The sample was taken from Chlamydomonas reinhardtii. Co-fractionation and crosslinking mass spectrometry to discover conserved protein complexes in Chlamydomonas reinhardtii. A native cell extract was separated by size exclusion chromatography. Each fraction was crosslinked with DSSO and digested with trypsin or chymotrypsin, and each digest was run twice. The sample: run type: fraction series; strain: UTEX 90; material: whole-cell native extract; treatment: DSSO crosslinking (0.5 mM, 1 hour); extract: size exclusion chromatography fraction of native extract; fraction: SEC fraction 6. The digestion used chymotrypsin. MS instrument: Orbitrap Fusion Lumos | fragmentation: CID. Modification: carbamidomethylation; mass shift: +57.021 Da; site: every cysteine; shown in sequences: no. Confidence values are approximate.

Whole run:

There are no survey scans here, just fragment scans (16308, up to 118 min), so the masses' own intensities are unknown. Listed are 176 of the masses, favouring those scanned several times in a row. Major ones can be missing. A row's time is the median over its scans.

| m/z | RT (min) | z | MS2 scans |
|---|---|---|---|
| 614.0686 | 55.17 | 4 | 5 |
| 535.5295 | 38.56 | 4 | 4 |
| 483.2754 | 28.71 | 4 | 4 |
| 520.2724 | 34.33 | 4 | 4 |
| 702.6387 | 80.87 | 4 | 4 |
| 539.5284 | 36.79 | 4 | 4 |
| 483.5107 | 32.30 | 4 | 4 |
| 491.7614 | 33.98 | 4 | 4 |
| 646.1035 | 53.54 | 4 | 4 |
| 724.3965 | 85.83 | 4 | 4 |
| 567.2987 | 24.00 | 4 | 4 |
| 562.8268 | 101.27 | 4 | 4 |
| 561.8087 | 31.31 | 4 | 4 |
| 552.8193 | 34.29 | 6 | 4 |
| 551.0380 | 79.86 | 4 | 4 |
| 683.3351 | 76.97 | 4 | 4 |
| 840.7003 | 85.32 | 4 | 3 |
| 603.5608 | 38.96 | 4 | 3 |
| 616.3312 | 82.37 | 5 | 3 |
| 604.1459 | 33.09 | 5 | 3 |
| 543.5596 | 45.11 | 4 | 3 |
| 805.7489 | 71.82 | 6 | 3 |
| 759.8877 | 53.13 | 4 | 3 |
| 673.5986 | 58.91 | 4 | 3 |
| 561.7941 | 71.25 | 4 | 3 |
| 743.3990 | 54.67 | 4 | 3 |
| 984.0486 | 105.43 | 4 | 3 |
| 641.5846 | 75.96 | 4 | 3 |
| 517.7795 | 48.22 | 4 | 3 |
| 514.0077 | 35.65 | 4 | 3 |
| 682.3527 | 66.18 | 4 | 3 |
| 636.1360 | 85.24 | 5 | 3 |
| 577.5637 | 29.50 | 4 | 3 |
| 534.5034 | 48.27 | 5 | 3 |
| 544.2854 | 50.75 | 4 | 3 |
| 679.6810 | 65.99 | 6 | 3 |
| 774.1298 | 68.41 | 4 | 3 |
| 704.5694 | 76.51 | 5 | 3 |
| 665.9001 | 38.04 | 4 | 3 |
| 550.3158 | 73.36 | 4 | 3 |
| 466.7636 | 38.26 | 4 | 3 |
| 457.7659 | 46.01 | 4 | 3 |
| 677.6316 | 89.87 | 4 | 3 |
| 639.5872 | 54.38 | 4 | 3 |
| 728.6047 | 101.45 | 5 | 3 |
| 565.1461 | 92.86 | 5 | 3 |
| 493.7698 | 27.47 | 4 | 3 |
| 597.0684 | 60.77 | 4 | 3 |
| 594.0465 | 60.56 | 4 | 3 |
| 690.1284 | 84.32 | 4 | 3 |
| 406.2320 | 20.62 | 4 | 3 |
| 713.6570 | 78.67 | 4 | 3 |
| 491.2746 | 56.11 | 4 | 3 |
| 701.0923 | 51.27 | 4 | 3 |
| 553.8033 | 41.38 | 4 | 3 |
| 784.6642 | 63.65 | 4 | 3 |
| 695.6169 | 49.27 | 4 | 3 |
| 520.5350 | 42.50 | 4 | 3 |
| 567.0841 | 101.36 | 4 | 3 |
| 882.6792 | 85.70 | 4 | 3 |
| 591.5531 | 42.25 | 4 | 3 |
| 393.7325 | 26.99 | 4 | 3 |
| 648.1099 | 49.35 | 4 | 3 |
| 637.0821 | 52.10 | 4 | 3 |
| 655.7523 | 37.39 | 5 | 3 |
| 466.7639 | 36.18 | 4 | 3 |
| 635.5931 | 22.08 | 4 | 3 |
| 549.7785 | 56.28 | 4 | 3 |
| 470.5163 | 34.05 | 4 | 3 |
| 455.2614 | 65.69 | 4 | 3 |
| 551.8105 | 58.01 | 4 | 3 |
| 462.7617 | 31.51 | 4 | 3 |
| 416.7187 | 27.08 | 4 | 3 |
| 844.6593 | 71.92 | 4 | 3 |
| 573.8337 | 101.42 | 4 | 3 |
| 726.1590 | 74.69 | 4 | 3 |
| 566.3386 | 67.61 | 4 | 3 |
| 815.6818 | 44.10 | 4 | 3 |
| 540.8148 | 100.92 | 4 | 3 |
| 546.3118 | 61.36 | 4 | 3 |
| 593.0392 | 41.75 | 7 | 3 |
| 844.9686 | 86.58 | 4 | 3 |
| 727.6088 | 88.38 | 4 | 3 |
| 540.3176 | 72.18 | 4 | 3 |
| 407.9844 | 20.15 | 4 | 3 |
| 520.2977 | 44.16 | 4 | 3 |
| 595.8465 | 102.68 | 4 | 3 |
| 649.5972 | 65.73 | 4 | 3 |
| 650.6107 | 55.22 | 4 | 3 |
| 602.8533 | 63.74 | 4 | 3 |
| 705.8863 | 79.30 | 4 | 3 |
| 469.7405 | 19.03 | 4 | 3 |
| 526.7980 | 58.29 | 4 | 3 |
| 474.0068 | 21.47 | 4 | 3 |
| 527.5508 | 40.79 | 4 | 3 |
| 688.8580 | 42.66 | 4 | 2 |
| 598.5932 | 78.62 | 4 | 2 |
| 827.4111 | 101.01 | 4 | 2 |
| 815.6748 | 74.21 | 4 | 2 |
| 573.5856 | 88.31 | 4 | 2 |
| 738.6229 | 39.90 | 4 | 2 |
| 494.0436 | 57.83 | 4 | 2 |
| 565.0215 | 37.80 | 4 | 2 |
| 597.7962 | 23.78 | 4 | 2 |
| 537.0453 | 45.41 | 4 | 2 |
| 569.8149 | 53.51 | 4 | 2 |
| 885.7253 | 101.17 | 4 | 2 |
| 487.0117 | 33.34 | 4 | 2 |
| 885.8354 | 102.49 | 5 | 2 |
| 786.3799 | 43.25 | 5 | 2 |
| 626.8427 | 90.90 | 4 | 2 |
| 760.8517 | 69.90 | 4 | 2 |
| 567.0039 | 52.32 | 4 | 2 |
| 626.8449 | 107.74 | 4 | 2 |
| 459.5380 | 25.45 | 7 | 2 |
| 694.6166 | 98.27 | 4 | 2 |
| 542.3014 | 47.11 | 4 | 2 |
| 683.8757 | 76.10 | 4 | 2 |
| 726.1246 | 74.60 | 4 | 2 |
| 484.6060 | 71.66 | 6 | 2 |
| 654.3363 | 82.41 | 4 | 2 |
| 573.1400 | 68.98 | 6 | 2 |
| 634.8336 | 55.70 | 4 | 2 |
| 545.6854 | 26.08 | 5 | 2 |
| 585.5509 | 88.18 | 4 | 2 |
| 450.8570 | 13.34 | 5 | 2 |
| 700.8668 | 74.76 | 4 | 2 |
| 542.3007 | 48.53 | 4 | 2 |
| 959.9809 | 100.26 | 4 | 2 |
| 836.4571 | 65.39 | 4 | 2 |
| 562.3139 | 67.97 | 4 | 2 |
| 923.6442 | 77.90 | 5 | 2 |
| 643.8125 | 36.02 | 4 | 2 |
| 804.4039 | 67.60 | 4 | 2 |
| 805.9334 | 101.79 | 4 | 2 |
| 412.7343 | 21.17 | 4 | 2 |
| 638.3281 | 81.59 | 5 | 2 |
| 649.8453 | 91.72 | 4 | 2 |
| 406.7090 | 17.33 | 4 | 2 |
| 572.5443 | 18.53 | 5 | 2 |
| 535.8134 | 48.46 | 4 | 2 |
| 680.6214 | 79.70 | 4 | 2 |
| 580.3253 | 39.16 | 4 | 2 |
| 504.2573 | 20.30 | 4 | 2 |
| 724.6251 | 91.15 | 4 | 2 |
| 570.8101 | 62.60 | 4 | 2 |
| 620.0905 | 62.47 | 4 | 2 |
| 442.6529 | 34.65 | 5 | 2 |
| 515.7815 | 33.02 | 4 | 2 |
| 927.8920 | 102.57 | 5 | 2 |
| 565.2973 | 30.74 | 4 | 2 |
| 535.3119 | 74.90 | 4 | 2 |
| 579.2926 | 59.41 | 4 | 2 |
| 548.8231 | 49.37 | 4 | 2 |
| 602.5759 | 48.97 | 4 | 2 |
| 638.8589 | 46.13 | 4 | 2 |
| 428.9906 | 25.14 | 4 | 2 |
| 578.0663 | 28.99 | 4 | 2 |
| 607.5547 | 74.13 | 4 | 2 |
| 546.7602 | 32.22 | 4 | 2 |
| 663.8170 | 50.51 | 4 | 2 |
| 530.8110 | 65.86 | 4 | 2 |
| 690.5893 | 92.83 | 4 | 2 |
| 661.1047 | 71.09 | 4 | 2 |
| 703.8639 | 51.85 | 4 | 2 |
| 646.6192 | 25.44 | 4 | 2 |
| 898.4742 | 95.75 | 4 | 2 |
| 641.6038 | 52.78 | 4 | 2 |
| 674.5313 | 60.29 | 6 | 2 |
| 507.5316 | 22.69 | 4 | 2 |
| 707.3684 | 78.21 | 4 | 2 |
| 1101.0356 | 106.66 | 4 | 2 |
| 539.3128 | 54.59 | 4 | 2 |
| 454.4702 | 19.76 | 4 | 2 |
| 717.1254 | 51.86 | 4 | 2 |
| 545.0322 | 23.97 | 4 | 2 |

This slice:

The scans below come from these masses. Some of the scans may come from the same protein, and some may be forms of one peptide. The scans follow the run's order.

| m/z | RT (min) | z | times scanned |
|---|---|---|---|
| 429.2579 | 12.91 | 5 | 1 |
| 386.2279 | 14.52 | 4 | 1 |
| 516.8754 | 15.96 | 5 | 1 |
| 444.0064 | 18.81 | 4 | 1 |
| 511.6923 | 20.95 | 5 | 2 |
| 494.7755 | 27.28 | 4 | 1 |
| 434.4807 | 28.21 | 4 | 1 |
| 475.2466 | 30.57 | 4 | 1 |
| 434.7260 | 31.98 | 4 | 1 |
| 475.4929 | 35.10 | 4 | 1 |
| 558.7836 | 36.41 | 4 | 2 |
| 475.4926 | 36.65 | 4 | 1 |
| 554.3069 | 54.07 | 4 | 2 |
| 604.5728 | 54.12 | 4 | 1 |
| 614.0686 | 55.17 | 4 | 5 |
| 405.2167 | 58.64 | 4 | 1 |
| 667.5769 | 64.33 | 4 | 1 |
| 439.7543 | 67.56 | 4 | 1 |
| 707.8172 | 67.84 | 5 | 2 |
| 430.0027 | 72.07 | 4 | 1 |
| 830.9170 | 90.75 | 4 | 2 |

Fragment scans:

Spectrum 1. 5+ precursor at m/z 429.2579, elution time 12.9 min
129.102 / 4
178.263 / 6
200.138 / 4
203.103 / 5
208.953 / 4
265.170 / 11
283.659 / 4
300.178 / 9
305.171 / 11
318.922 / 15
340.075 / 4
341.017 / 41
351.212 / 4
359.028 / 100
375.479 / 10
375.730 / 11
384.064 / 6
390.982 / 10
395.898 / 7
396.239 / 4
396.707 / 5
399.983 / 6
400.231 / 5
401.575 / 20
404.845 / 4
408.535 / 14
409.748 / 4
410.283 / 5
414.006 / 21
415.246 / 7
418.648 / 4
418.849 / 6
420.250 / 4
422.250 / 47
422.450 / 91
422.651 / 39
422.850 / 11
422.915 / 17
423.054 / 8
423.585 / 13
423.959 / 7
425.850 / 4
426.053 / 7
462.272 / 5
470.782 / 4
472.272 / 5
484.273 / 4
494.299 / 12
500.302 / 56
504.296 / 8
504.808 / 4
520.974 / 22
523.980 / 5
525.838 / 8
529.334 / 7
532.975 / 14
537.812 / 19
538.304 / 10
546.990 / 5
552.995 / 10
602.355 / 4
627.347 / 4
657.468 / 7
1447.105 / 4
Peptide candidates:
1. KKTGASAPAKKGTASTKVVKPS (probable)
Source protein: Chlorophyll a-b binding protein, chloroplastic (lhcb5, Q9FEK6)
Explained peaks: 129.102 b2++; 203.103 y2+; 265.170 y5++; 401.575 y12+++; 425.850 parent-NH3^5; 426.053 parent-NH3^5 M+1; 462.272 b15+++; 470.782 b10++; 500.302 y15+++; 523.980 y16+++; 529.334 y5+; 537.812 y11++; 552.995 y17+++; 627.347 b7-NH3+

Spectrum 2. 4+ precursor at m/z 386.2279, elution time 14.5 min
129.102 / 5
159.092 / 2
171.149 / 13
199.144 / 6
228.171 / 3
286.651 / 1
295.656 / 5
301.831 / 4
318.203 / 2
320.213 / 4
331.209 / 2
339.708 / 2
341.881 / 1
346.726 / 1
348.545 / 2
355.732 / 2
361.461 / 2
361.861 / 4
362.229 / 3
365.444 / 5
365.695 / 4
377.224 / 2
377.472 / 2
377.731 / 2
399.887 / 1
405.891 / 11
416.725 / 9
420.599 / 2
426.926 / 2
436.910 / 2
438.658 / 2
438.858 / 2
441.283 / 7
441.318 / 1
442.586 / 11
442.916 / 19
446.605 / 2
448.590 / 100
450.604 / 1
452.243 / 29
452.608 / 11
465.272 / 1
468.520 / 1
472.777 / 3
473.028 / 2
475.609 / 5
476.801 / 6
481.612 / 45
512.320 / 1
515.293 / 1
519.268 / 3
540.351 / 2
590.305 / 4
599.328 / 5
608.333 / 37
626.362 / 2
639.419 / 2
Peptide candidates:
1. VVKPSKAGGKATRGW (secure)
Source protein: Chlorophyll a-b binding protein, chloroplastic (lhcb5, Q9FEK6)
Explained peaks: 159.092 imm(W); 171.149 a2+; 199.144 b2+; 228.171 internal-VK; 286.651 y5-H2O++; 295.656 y5++; 301.831 y9+++; 318.203 b10+++; 320.213 b6++; 341.881 b11+++; 346.726 b7-H2O++; 355.732 b7++; 361.461 y14++++; 405.891 y12+++; 416.725 y8++; 441.283 internal-KPSK; 446.605 b14+++; 448.590 y13+++; 452.243 y9++; 476.801 b10++; 481.612 y14+++; 512.320 b11++; 519.268 y4+; 590.305 y5+; 599.328 y12-H2O++; 608.333 y12++; 639.419 b6+

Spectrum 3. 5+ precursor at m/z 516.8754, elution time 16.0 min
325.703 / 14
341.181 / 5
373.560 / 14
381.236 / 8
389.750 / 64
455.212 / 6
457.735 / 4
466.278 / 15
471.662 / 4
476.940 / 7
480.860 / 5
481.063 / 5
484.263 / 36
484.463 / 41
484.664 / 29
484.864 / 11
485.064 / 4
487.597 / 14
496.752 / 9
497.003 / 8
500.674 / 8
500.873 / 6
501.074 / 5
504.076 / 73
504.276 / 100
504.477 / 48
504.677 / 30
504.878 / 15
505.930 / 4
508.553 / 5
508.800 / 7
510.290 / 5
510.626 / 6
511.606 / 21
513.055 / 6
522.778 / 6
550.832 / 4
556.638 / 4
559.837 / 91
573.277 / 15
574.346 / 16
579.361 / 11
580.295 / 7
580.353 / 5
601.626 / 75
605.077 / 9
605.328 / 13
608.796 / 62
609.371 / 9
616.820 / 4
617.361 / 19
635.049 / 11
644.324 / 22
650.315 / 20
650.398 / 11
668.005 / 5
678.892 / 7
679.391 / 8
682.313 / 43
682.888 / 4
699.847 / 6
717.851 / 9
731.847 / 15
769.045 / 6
Peptide candidates:
1. VNRVRCESSGAM(ox)VPKDKAIKRY (probable)
Source protein: 40S ribosomal protein S26 (CHLRE_16g682300v5, A0A2K3CV04)
Explained peaks: 325.703 y5++; 341.181 internal-PKD; 373.560 y9+++; 381.236 y6-NH3++; 389.750 y6++; 455.212 b12+++; 457.735 b7++; 466.278 y3+; 504.076 parent-CH4SO^5; 504.276 parent-CH4SO^5 M+1; 504.477 parent-CH4SO^5 M+2; 504.677 parent-CH4SO^5 M+3; 550.832 y9-H2O++; 559.837 y9++; 573.277 b10++; 579.361 y4+; 601.626 b16+++; 608.796 b11++; 609.371 y10++; 644.324 b17+++; 650.398 y5+; 668.005 b18+++; 682.313 b12++; 682.888 y11++; 731.847 b13++

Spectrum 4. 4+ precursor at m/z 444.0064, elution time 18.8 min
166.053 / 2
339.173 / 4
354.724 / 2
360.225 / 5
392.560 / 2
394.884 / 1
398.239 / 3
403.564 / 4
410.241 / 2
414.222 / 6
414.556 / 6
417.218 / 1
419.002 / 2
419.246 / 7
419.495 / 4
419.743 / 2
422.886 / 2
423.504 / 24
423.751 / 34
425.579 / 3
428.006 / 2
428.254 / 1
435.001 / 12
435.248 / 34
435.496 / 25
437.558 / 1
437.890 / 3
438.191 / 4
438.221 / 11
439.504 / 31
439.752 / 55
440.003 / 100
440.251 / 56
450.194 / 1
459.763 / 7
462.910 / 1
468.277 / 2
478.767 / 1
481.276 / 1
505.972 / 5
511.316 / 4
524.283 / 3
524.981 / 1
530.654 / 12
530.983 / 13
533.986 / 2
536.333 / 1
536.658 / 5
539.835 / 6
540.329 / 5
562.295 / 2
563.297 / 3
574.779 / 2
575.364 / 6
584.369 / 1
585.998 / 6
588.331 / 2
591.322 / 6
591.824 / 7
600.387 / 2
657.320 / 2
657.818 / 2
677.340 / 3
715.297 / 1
Peptide candidates:
1. QELKVKEIKNGRLAM(ox) (probable)
Source protein: Chlorophyll a-b binding protein, chloroplastic (lhcb5, Q9FEK6)
Explained peaks: 166.053 y1+; 339.173 y6++; 354.724 b6-H2O++; 392.560 y10+++; 419.246 b7-H2O++; 425.579 y11+++; 428.006 parent-CH4SO++++; 428.254 b7++; 439.504 parent-H2O++++; 439.752 parent-NH3++++; 440.003 parent-NH3++++ M+1; 440.251 parent-NH3++++ M+2; 459.763 y8++; 468.277 y12+++; 481.276 b4-H2O+; 505.972 y13+++; 524.283 y9++; 536.658 b14+++; 539.835 b9-H2O++; 540.329 b9-NH3++; 563.297 y5+; 588.331 y10++; 677.340 y6+

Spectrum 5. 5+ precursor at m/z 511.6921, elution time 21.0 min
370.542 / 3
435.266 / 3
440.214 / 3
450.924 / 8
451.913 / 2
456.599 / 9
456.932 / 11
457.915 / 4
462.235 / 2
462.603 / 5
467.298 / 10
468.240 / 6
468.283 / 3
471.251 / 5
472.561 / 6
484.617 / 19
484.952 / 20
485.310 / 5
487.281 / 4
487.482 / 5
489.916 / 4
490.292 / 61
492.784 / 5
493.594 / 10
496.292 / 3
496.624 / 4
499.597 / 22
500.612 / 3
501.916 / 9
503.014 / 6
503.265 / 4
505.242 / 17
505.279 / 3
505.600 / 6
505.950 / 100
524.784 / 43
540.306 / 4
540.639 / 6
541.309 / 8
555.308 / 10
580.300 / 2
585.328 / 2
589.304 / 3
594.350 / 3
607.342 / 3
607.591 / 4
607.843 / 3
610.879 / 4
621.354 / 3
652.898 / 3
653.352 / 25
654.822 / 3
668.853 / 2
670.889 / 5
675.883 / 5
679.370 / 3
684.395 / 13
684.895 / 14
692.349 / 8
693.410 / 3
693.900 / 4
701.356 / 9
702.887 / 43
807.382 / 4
Peptide candidates:
1. KVKEIKNGRLAM(ox)VSVLGFAVQSY isolated at M+1 (outside chance)
Source protein: Chlorophyll a-b binding protein, chloroplastic (lhcb5, Q9FEK6), if the peptide is right
Explained peaks: 467.298 b4-H2O+; 468.283 b4-NH3+; 485.310 b4+; 610.879 b11-NH3++; 684.395 b12-NH3++; 684.895 b12-NH3++ M+1

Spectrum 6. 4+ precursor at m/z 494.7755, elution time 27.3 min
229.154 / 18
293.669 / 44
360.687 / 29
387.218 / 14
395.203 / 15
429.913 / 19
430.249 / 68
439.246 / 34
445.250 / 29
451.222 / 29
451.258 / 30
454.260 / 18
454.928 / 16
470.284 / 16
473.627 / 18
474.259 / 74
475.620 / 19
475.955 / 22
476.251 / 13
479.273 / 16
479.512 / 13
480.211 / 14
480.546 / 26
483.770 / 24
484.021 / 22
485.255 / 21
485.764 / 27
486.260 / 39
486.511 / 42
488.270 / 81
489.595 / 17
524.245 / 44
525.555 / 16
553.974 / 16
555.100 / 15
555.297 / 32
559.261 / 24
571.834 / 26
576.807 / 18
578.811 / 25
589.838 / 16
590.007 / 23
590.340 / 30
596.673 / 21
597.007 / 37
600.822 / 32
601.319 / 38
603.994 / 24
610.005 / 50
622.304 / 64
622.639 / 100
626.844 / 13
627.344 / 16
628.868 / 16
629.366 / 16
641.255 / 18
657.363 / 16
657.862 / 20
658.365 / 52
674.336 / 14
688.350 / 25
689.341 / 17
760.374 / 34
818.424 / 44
Peptide candidates:
1. TSKLEELKAKGAPVEGRY (probable)
Source protein: Uncharacterized protein (CHLRE_16g677000v5, A0A2K3CVB0)
Explained peaks: 360.687 y6++; 395.203 y3+; 430.249 y12+++; 524.245 y4+; 553.974 y15+++; 596.673 y16+++; 597.007 y16+++ M+1; 628.868 b12++; 629.366 b12++ M+1; 688.350 b6+

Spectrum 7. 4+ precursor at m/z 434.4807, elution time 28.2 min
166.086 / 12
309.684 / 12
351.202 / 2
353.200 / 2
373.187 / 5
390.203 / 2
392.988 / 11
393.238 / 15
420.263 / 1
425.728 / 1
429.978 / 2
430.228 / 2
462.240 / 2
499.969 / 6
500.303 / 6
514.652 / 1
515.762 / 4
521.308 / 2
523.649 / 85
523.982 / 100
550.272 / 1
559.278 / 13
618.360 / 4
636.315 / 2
Peptide candidates:
1. RRNGTGPAGYSPGIGKF (probable)
Source protein: Chlorophyll a-b binding protein, chloroplastic (lhcb5, Q9FEK6)
Explained peaks: 166.086 y1+; 309.684 y6++; 351.202 y3+; 353.200 y7++; 373.187 b11+++; 425.728 y8-H2O++; 429.978 parent-H2O++++; 430.228 parent-NH3++++; 462.240 b14+++; 515.762 b10++; 521.308 y5+; 550.272 b11-H2O++; 559.278 b11++; 618.360 y6+; 636.315 b13++

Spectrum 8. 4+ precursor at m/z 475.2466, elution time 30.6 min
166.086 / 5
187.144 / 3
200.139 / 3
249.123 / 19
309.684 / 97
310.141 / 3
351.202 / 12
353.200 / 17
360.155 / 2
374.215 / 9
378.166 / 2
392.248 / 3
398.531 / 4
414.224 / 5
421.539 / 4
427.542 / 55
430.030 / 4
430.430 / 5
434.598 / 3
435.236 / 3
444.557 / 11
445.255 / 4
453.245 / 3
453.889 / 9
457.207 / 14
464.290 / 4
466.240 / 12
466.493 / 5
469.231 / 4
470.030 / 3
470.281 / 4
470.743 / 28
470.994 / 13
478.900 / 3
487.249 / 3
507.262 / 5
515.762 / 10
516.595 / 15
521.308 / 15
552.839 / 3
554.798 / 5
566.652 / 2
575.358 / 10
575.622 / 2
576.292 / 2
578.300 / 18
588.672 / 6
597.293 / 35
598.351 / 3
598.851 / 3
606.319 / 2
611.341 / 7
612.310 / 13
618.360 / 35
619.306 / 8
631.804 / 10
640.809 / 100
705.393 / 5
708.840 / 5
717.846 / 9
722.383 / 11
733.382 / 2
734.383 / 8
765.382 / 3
Compared with scan 7, the neutral mass is about 163.06 Da heavier. Recurring here: scan 7's y1+, y3+, y5+, y6+, y6++ and y7++. Shifted by that mass, divided by the ion's charge: scan 7's b10++ to 597.293 (b11++ here), b11++ to 640.809 (b12++ here), b11+++ to 427.542 (b12+++ here), b13++ to 717.846 (b14++ here), b14+++ to 516.595 (b15+++ here).
Peptide candidates:
1. YRRNGTGPAGYSPGIGKF (probable)
Source protein: Chlorophyll a-b binding protein, chloroplastic (lhcb5, Q9FEK6)
Explained peaks: 166.086 y1+; 309.684 y6++; 351.202 y3+; 353.200 y7++; 398.531 b11+++; 427.542 b12+++; 464.290 y4+; 470.743 parent-H2O++++; 470.994 parent-NH3++++; 478.900 b14+++; 487.249 b9++; 515.762 b10++; 516.595 b15+++; 521.308 y5+; 578.300 b17+++; 597.293 b11++; 618.360 y6+; 631.804 b12-H2O++; 640.809 b12++; 705.393 y7+; 708.840 b14-H2O++; 717.846 b14++; 765.382 b15-H2O++

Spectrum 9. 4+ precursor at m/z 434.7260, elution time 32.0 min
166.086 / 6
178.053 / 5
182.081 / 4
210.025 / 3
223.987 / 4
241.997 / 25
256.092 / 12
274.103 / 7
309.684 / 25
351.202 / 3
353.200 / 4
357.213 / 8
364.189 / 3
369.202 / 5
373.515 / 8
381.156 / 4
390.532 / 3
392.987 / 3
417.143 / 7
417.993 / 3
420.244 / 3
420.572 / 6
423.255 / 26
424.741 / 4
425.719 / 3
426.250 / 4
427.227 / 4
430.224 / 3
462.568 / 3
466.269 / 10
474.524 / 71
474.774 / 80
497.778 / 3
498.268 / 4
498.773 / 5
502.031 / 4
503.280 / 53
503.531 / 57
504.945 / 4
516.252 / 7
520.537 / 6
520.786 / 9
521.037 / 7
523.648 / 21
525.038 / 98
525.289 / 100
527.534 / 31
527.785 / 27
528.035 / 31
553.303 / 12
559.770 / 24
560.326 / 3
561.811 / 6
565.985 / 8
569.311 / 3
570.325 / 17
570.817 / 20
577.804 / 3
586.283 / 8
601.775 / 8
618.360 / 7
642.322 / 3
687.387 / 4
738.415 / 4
Peptide candidates:
1. RRN(deam)GTGPAGYSPGIGKF (uncertain)
Source protein: Chlorophyll a-b binding protein, chloroplastic (lhcb5, Q9FEK6), if the peptide is right
Explained peaks: 166.086 y1+; 309.684 y6++; 351.202 y3+; 353.200 y7++; 373.515 b11+++; 425.719 b9-H2O++; 430.224 parent-H2O++++; 462.568 b14+++; 516.252 b10++; 559.770 b11++; 618.360 y6+; 687.387 y7-H2O+

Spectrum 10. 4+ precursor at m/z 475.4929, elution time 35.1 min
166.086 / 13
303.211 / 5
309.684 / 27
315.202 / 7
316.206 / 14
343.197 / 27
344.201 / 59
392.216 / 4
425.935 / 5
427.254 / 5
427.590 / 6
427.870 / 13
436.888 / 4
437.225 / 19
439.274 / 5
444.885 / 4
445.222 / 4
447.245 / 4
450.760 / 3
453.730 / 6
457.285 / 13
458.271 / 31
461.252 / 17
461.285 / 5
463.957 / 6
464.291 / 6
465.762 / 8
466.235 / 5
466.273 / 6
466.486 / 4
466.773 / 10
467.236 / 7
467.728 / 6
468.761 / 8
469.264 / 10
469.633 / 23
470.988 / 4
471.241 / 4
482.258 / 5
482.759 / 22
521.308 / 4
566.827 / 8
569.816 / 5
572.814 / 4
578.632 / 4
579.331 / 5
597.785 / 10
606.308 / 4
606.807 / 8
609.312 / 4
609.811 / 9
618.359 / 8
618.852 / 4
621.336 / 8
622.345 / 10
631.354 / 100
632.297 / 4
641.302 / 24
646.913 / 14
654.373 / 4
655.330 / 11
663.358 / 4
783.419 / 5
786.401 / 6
Relative to scan 8, the neutral mass is about 0.99 Da heavier. Recurring here: scan 8's y1+, y4+, y5+, y6+ and y6++. Moved by the same mass, divided by the ion's charge: scan 8's b11++ to 597.785, b12++ to 641.302, b12+++ to 427.870, b17+++ to 578.632.
Peptide candidates:
1. YRRN(deam)GTGPAGYSPGIGKF (favoured)
Source protein: Chlorophyll a-b binding protein, chloroplastic (lhcb5, Q9FEK6), if the peptide is right
Explained peaks: 166.086 y1+; 309.684 y6++; 427.870 b12+++; 464.291 y4+; 470.988 parent-H2O++++; 471.241 parent-NH3++++; 521.308 y5+; 578.632 b17+++; 597.785 b11++; 618.359 y6+; 632.297 b12-H2O++; 641.302 b12++

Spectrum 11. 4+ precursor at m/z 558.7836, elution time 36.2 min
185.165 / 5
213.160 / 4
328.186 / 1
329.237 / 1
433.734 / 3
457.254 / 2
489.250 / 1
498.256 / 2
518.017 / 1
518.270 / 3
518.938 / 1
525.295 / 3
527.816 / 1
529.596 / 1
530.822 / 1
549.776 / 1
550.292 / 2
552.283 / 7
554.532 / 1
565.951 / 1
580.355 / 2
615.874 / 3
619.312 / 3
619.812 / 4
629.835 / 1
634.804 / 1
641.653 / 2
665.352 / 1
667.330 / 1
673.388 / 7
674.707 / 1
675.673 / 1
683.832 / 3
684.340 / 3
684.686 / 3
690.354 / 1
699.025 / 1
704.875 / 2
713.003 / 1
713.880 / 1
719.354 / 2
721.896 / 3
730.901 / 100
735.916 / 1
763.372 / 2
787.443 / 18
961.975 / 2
Peptide candidates:
1. HAAKGLEGSLSADEAKEVEKY (probable)
Source protein: Uncharacterized protein (CHLRE_07g338050v5, A8JCE9)
Explained peaks: 433.734 y7++; 489.250 y8-H2O++; 498.256 y8++; 554.532 parent-NH3++++; 619.312 b13++; 619.812 b13++ M+1; 634.804 y11++; 641.653 b19+++; 667.330 y5+; 683.832 b14++; 684.340 b14++ M+1; 690.354 b7-NH3+; 699.025 y20+++; 719.354 b15++; 763.372 y14++; 961.975 b19++

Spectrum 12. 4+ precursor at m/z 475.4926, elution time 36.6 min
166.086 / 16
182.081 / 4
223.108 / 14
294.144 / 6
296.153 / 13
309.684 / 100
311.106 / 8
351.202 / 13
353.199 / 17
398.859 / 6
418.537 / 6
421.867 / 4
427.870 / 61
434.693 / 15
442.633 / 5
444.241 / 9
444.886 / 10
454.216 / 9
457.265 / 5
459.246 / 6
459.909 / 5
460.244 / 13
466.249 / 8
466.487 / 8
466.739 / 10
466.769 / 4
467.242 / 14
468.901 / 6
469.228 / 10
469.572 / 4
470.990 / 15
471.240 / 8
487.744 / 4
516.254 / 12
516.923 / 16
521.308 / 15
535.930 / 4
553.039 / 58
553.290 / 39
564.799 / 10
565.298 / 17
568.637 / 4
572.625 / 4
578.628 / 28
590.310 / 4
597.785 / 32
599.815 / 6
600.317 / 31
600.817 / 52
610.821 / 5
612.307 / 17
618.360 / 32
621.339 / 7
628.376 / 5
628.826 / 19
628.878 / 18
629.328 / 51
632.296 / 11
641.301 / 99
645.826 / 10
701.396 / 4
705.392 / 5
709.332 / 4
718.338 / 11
Relative to scan 8, the neutral mass is about 0.98 Da heavier. Shared peaks include that scan's y1+, y3+, y5+, y6+, y6++, y7+ and y7++. Moved by the same mass, divided by the ion's charge: that scan's b9++ to 487.744, b10++ to 516.254, b11++ to 597.785, b11+++ to 398.859, b12++ to 641.301.
Peptide candidates:
1. YRRN(deam)GTGPAGYSPGIGKF (probable)
Source protein: Chlorophyll a-b binding protein, chloroplastic (lhcb5, Q9FEK6)
Explained peaks: 166.086 y1+; 296.153 b4++; 309.684 y6++; 351.202 y3+; 353.199 y7++; 398.859 b11+++; 427.870 b12+++; 459.246 b3-NH3+; 470.990 parent-H2O++++; 471.240 parent-NH3++++; 487.744 b9++; 516.254 b10++; 516.923 b15+++; 521.308 y5+; 535.930 b16+++; 578.628 b17+++; 597.785 b11++; 618.360 y6+; 632.296 b12-H2O++; 641.301 b12++; 645.826 y14-H2O++; 705.392 y7+; 709.332 b14-H2O++; 718.338 b14++

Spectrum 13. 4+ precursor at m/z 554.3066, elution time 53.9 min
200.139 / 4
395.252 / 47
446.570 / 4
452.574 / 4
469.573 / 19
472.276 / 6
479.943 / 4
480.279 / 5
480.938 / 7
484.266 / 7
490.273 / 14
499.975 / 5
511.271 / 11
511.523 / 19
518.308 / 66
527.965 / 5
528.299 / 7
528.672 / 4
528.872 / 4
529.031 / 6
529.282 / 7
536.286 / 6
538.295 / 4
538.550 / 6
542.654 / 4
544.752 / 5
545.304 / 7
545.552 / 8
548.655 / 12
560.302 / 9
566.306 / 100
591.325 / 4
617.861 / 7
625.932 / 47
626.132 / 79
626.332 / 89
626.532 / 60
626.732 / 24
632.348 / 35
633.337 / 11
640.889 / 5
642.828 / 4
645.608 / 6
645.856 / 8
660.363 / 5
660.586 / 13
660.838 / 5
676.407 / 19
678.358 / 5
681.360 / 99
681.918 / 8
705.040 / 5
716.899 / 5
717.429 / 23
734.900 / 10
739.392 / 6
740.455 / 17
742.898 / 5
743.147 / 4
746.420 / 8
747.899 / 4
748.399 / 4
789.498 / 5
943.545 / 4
Peptide candidates:
1. VTRAKIDM(ox)IHSSILDPRVF (probable)
Source protein: H(+)-exporting diphosphatase (CHLRE_09g394436v5, A8J0B0)
Explained peaks: 452.574 b12+++; 490.273 b13+++; 518.308 y4+; 527.965 b14+++; 528.299 b14+++ M+1; 566.306 b15+++; 591.325 b10++; 626.332 b11-NH3++; 633.337 y5+; 678.358 b12++; 734.900 b13++; 746.420 y6+

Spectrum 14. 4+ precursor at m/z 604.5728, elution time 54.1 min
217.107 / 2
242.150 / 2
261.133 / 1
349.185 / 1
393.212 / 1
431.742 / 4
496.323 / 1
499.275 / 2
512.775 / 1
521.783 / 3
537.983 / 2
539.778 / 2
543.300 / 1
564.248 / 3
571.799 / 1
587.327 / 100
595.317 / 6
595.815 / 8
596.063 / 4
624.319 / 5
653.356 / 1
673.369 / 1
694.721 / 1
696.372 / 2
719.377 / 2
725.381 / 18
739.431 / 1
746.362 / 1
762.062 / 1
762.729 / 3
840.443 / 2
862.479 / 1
Peptide candidates:
1. LQSELDKANAALKTEQDKTAQL (probable)
Source protein: Uncharacterized protein (CHLRE_17g707900v5, A8IR98)
Explained peaks: 242.150 b2+; 393.212 y7-H2O++; 653.356 y18+++; 673.369 y12++; 696.372 y19+++; 719.377 b20+++; 725.381 y20+++; 762.062 b21+++

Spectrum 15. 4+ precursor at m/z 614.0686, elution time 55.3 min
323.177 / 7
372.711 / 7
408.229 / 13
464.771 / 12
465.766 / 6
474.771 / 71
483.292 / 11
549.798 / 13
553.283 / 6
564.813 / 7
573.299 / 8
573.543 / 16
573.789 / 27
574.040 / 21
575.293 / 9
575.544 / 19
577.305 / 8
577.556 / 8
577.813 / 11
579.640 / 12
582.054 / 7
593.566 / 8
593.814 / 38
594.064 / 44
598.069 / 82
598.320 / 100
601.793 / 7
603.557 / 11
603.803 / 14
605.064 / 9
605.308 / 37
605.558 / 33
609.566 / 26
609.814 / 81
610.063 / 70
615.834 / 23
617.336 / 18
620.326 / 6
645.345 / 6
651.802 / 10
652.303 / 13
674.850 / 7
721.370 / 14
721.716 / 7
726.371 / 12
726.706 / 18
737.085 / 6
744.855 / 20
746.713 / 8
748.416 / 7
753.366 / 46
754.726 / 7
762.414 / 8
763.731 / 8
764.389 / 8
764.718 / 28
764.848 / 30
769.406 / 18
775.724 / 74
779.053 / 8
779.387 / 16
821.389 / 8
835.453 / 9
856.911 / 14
Peptide candidates:
1. KSSREELM(ox)KDIGDLSKKISGSE (probable)
Source protein: Cyanobacterial aminoacyl-tRNA synthetase CAAD domain-containing protein (CHLRE_05g233950v5, A0A2K3DRS1)
Explained peaks: 465.766 y9-H2O++; 474.771 y9++; 553.283 b9++; 579.640 y16+++; 598.069 parent-CH4SO++++; 598.320 parent-CH4SO++++ M+1; 601.793 b10-H2O++; 609.566 parent-H2O++++; 609.814 parent-NH3++++; 610.063 parent-NH3++++ M+1; 617.336 y12++; 620.326 y6+; 674.850 y13++; 744.855 b13-NH3++; 746.713 y20+++; 748.416 y7+; 753.366 b13++; 769.406 b21+++; 775.724 y21+++; 835.453 y8+

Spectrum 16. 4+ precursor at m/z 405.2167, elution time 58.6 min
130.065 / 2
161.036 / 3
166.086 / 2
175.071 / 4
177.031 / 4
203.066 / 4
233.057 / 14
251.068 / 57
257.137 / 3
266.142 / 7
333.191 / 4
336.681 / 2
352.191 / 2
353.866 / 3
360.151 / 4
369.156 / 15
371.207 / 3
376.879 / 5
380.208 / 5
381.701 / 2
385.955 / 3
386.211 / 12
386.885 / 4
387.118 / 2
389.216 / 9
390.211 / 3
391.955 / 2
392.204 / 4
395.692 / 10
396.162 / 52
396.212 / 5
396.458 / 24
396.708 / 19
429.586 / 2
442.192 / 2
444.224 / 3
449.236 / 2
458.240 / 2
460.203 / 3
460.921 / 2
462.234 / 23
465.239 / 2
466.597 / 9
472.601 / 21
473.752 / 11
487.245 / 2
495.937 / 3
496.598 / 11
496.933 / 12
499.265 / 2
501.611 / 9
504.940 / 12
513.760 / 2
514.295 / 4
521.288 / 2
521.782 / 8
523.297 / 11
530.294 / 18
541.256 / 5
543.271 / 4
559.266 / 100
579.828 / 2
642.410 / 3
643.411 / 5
Peptide candidates:
1. DSEKVLKDLQEKW (secure)
Source protein: Cyanobacterial aminoacyl-tRNA synthetase CAAD domain-containing protein (CHLRE_05g233950v5, A0A2K3DRS1)
Explained peaks: 175.071 a2+; 203.066 b2+; 333.191 y2+; 336.681 b6++; 352.191 y5++; 353.866 y8+++; 386.211 b10+++; 386.885 y9+++; 429.586 y10+++; 442.192 b4-H2O+; 444.224 y3-H2O+; 449.236 b8-H2O++; 458.240 b8++; 460.203 b4+; 462.234 y3+; 465.239 y7-NH3++; 472.601 y11+++; 473.752 y7++; 501.611 y12+++; 521.288 y8-H2O++; 521.782 y8-NH3++; 530.294 y8++; 541.256 b5-H2O+; 559.266 b5+; 579.828 y9++

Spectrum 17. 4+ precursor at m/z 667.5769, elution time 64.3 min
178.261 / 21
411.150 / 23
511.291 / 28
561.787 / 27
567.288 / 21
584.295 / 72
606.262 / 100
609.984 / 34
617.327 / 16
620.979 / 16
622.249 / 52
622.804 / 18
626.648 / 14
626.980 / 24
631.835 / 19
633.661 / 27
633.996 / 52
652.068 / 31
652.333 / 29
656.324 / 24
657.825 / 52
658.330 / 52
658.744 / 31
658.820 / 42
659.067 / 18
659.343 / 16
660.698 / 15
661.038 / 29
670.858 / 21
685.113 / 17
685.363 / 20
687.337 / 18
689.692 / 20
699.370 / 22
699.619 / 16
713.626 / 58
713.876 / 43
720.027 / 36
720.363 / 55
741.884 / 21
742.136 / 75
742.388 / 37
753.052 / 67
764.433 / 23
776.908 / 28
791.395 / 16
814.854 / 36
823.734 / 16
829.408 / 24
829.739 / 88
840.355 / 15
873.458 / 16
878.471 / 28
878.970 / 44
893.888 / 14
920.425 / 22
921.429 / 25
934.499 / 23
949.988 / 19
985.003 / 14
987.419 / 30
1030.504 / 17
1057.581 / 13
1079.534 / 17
Peptide candidates:
1. IVRNIVDASALRDM(ox)QEACVVDNY (probable)
Source protein: 40S ribosomal protein S26 (CHLRE_16g682300v5, A0A2K3CV04)
Explained peaks: 411.150 y3+; 511.291 b10-H2O++; 609.984 b16+++; 633.661 b17+++; 633.996 b17+++ M+1; 720.027 b19+++; 720.363 b19+++ M+1; 753.052 b20+++; 776.908 b14-H2O++; 791.395 b21+++; 814.854 y13++; 829.408 b22+++; 840.355 y7+; 893.888 y15++; 949.988 b17++; 1079.534 b19++

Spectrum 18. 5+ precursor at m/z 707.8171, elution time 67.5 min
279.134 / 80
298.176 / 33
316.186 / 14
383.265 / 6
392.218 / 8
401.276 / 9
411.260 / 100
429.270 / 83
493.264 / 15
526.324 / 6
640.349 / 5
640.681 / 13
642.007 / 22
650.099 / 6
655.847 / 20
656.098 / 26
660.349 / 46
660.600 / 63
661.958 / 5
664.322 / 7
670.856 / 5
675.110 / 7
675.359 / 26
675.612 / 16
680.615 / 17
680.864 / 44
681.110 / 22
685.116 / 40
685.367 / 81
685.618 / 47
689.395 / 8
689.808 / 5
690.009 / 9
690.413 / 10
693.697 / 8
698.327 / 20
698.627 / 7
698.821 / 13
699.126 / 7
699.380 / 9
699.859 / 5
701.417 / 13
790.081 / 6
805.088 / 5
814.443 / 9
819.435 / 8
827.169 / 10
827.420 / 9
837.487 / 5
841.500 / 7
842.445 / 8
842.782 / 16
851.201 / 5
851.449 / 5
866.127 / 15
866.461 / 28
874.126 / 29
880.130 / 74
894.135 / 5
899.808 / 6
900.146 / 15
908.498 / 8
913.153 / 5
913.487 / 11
Peptide candidates: unknown

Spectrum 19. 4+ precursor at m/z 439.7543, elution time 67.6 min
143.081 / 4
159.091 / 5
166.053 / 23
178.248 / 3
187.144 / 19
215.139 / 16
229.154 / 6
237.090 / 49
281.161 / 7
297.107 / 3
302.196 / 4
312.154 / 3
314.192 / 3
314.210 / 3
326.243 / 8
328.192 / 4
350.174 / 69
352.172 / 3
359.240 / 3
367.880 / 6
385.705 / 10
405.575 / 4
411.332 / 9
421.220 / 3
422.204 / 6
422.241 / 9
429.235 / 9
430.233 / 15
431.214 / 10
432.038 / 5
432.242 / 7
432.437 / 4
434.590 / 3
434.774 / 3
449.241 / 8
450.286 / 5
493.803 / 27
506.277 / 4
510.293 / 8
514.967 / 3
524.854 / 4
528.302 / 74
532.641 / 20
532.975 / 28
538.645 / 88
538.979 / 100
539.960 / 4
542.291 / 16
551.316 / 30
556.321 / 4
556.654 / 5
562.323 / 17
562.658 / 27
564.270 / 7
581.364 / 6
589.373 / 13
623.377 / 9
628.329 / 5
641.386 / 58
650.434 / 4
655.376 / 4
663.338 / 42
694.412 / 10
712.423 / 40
Peptide candidates:
1. AAAKAEIDSLKAEVARL (secure)
Source protein: Uncharacterized protein (CHLRE_09g409850v5, A8J4M0)
Explained peaks: 143.081 b2+; 328.192 b7++; 359.240 y3+; 367.880 y10+++; 385.705 b8++; 405.575 y11+++; 429.235 internal-IDSL; 450.286 y8++; 493.803 y9++; 514.967 y14+++; 538.645 y15+++; 538.979 y15+++ M+1; 542.291 b6+; 551.316 y10++; 562.323 y16+++; 562.658 y16+++ M+1; 655.376 b7+

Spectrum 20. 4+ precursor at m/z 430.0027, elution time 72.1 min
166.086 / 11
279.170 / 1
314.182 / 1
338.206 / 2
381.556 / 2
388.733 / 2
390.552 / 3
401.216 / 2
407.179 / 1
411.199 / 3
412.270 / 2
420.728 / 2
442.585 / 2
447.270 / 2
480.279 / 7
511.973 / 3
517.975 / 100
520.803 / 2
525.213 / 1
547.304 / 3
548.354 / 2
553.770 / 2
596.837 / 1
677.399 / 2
Peptide candidates:
1. IARERLPGFERLLF (probable)
Source protein: V-type proton ATPase subunit a (CHLRE_04g220350v5, A0A2K3DU84)
Explained peaks: 166.086 y1+; 279.170 y2+; 390.552 b10+++; 442.585 b11+++; 447.270 b8++; 480.279 b12+++; 517.975 b13+++; 520.803 b9++; 548.354 y4+; 677.399 y5+

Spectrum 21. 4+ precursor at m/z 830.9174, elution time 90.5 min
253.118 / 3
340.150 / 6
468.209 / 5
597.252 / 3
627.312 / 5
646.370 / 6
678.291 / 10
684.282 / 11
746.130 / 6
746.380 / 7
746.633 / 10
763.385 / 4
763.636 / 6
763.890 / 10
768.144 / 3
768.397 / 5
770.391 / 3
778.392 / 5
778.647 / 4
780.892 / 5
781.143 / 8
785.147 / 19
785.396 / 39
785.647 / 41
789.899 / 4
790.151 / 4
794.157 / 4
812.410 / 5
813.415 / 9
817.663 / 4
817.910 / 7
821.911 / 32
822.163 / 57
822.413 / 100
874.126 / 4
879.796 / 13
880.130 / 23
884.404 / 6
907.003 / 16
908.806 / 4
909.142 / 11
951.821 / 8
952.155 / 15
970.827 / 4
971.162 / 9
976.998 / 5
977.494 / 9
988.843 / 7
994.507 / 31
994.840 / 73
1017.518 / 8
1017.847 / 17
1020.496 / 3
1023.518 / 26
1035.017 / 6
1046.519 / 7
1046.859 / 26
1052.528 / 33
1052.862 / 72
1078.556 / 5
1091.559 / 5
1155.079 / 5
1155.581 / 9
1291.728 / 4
Peptide candidates:
1. LLEEEQRGGEEEIVAKAADIQKSISEGASSF (probable)
Source protein: H(+)-exporting diphosphatase (CHLRE_09g394436v5, A8J0B0)
Explained peaks: 253.118 y2+; 340.150 y3+; 468.209 y5+; 597.252 y6+; 684.282 y7+; 770.391 b21+++; 879.796 b24+++; 880.130 b24+++ M+1; 884.404 y9+; 908.806 b25+++; 909.142 b25+++ M+1; 951.821 b26+++; 952.155 b26+++ M+1; 970.827 b27+++; 971.162 b27+++ M+1; 976.998 b18++; 977.494 b18++ M+1; 994.507 b28+++; 994.840 b28+++ M+1; 1017.518 y20-NH3++; 1023.518 b29+++; 1052.528 b30+++; 1052.862 b30+++ M+1; 1155.079 b21++; 1155.581 b21++ M+1

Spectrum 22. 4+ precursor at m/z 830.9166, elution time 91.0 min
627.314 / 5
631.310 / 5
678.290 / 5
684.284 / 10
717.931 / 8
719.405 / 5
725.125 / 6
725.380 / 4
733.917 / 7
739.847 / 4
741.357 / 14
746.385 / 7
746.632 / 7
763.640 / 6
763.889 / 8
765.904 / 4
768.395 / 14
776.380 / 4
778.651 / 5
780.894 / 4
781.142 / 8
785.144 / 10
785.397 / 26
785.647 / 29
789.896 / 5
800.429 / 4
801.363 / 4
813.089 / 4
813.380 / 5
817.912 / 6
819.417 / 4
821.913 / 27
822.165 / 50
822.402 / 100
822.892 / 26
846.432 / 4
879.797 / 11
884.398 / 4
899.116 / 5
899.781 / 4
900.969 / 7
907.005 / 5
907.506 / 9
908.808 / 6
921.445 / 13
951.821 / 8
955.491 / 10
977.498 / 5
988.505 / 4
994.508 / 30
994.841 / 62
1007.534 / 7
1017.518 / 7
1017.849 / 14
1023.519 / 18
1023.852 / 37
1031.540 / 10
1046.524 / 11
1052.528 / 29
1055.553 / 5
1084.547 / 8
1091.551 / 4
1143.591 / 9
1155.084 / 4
Same precursor as scan 21 and at about the same time. Shared peaks include scan 21's b24+++, b25+++, b26+++, b28+++, b29+++, b30+++, y7+ and y9+.
Peptide candidates:
1. LLEEEQRGGEEEIVAKAADIQKSISEGASSF (probable)
Source protein: H(+)-exporting diphosphatase (CHLRE_09g394436v5, A8J0B0)
Explained peaks: 684.284 y7+; 813.089 b22+++; 846.432 y17-H2O++; 879.797 b24+++; 884.398 y9+; 908.808 b25+++; 951.821 b26+++; 955.491 b8+; 994.508 b28+++; 994.841 b28+++ M+1; 1017.518 y20-NH3++; 1023.519 b29+++; 1023.852 b29+++ M+1; 1052.528 b30+++; 1155.084 b21++

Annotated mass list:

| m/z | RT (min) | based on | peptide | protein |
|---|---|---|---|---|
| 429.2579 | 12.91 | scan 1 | KKTGASAPAKKGTASTKVVKPS | lhcb5 |
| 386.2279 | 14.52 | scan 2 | VVKPSKAGGKATRGW | lhcb5 |
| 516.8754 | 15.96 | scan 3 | VNRVRCESSGAM(ox)VPKDKAIKRY | 40S ribosomal protein S26 (A0A2K3CV04) |
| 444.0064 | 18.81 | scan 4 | QELKVKEIKNGRLAM(ox) | lhcb5 |
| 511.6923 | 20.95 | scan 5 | KVKEIKNGRLAM(ox)VSVLGFAVQSY isolated at M+1 (only a guess) | lhcb5, if the peptide is right |
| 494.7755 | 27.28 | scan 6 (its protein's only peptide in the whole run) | TSKLEELKAKGAPVEGRY | Uncharacterized protein (A0A2K3CVB0) (rests on one peptide) |
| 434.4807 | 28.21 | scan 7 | RRNGTGPAGYSPGIGKF | lhcb5 |
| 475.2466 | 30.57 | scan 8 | YRRNGTGPAGYSPGIGKF | lhcb5 |
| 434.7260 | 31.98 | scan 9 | RRN(deam)GTGPAGYSPGIGKF (only a guess) | lhcb5, if the peptide is right |
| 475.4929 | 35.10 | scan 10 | YRRN(deam)GTGPAGYSPGIGKF (uncertain) | lhcb5, if the peptide is right |
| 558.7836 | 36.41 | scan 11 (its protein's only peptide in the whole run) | HAAKGLEGSLSADEAKEVEKY | Uncharacterized protein (A8JCE9) (rests on one peptide) |
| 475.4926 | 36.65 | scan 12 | YRRN(deam)GTGPAGYSPGIGKF | lhcb5 |
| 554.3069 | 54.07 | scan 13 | VTRAKIDM(ox)IHSSILDPRVF | H(+)-exporting diphosphatase (A8J0B0) |
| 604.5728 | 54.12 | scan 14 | LQSELDKANAALKTEQDKTAQL | Uncharacterized protein (A8IR98) |
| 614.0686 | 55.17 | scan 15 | KSSREELM(ox)KDIGDLSKKISGSE | Cyanobacterial aminoacyl-tRNA synthetase CAAD domain-containing protein (A0A2K3DRS1) |
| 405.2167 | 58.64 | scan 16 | DSEKVLKDLQEKW | Cyanobacterial aminoacyl-tRNA synthetase CAAD domain-containing protein (A0A2K3DRS1) |
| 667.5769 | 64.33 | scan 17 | IVRNIVDASALRDM(ox)QEACVVDNY | 40S ribosomal protein S26 (A0A2K3CV04) |
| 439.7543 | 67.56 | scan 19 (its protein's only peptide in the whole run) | AAAKAEIDSLKAEVARL | Uncharacterized protein (A8J4M0) (rests on one peptide) |
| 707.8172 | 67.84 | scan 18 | unlabelled | - |
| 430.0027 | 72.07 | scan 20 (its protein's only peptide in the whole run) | IARERLPGFERLLF | V-type proton ATPase subunit a (A0A2K3DU84) (rests on one peptide) |
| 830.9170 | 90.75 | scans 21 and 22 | LLEEEQRGGEEEIVAKAADIQKSISEGASSF | H(+)-exporting diphosphatase (A8J0B0) |

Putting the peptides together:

- Scans 1, 2, 4, 7, 8 and 12: 5 peptides of Chlorophyll a-b binding protein, chloroplastic (lhcb5, Q9FEK6). These scans cover residues 8-39, 182-199 and 229-243 of its 289 residues. Scans 5, 9 and 10 may belong here too.
- Scans 3 and 17: 2 peptides of 40S ribosomal protein S26 (CHLRE_16g682300v5, A0A2K3CV04). These scans cover residues 18-62 of its 112 residues.
- Scans 13, 21 and 22: 2 peptides of H(+)-exporting diphosphatase (CHLRE_09g394436v5, A8J0B0). These scans cover residues 50-80 and 549-567 of its 763 residues.
- Scans 15 and 16: 2 peptides of Cyanobacterial aminoacyl-tRNA synthetase CAAD domain-containing protein (CHLRE_05g233950v5, A0A2K3DRS1). These scans cover residues 52-64 and 123-144 of its 144 residues.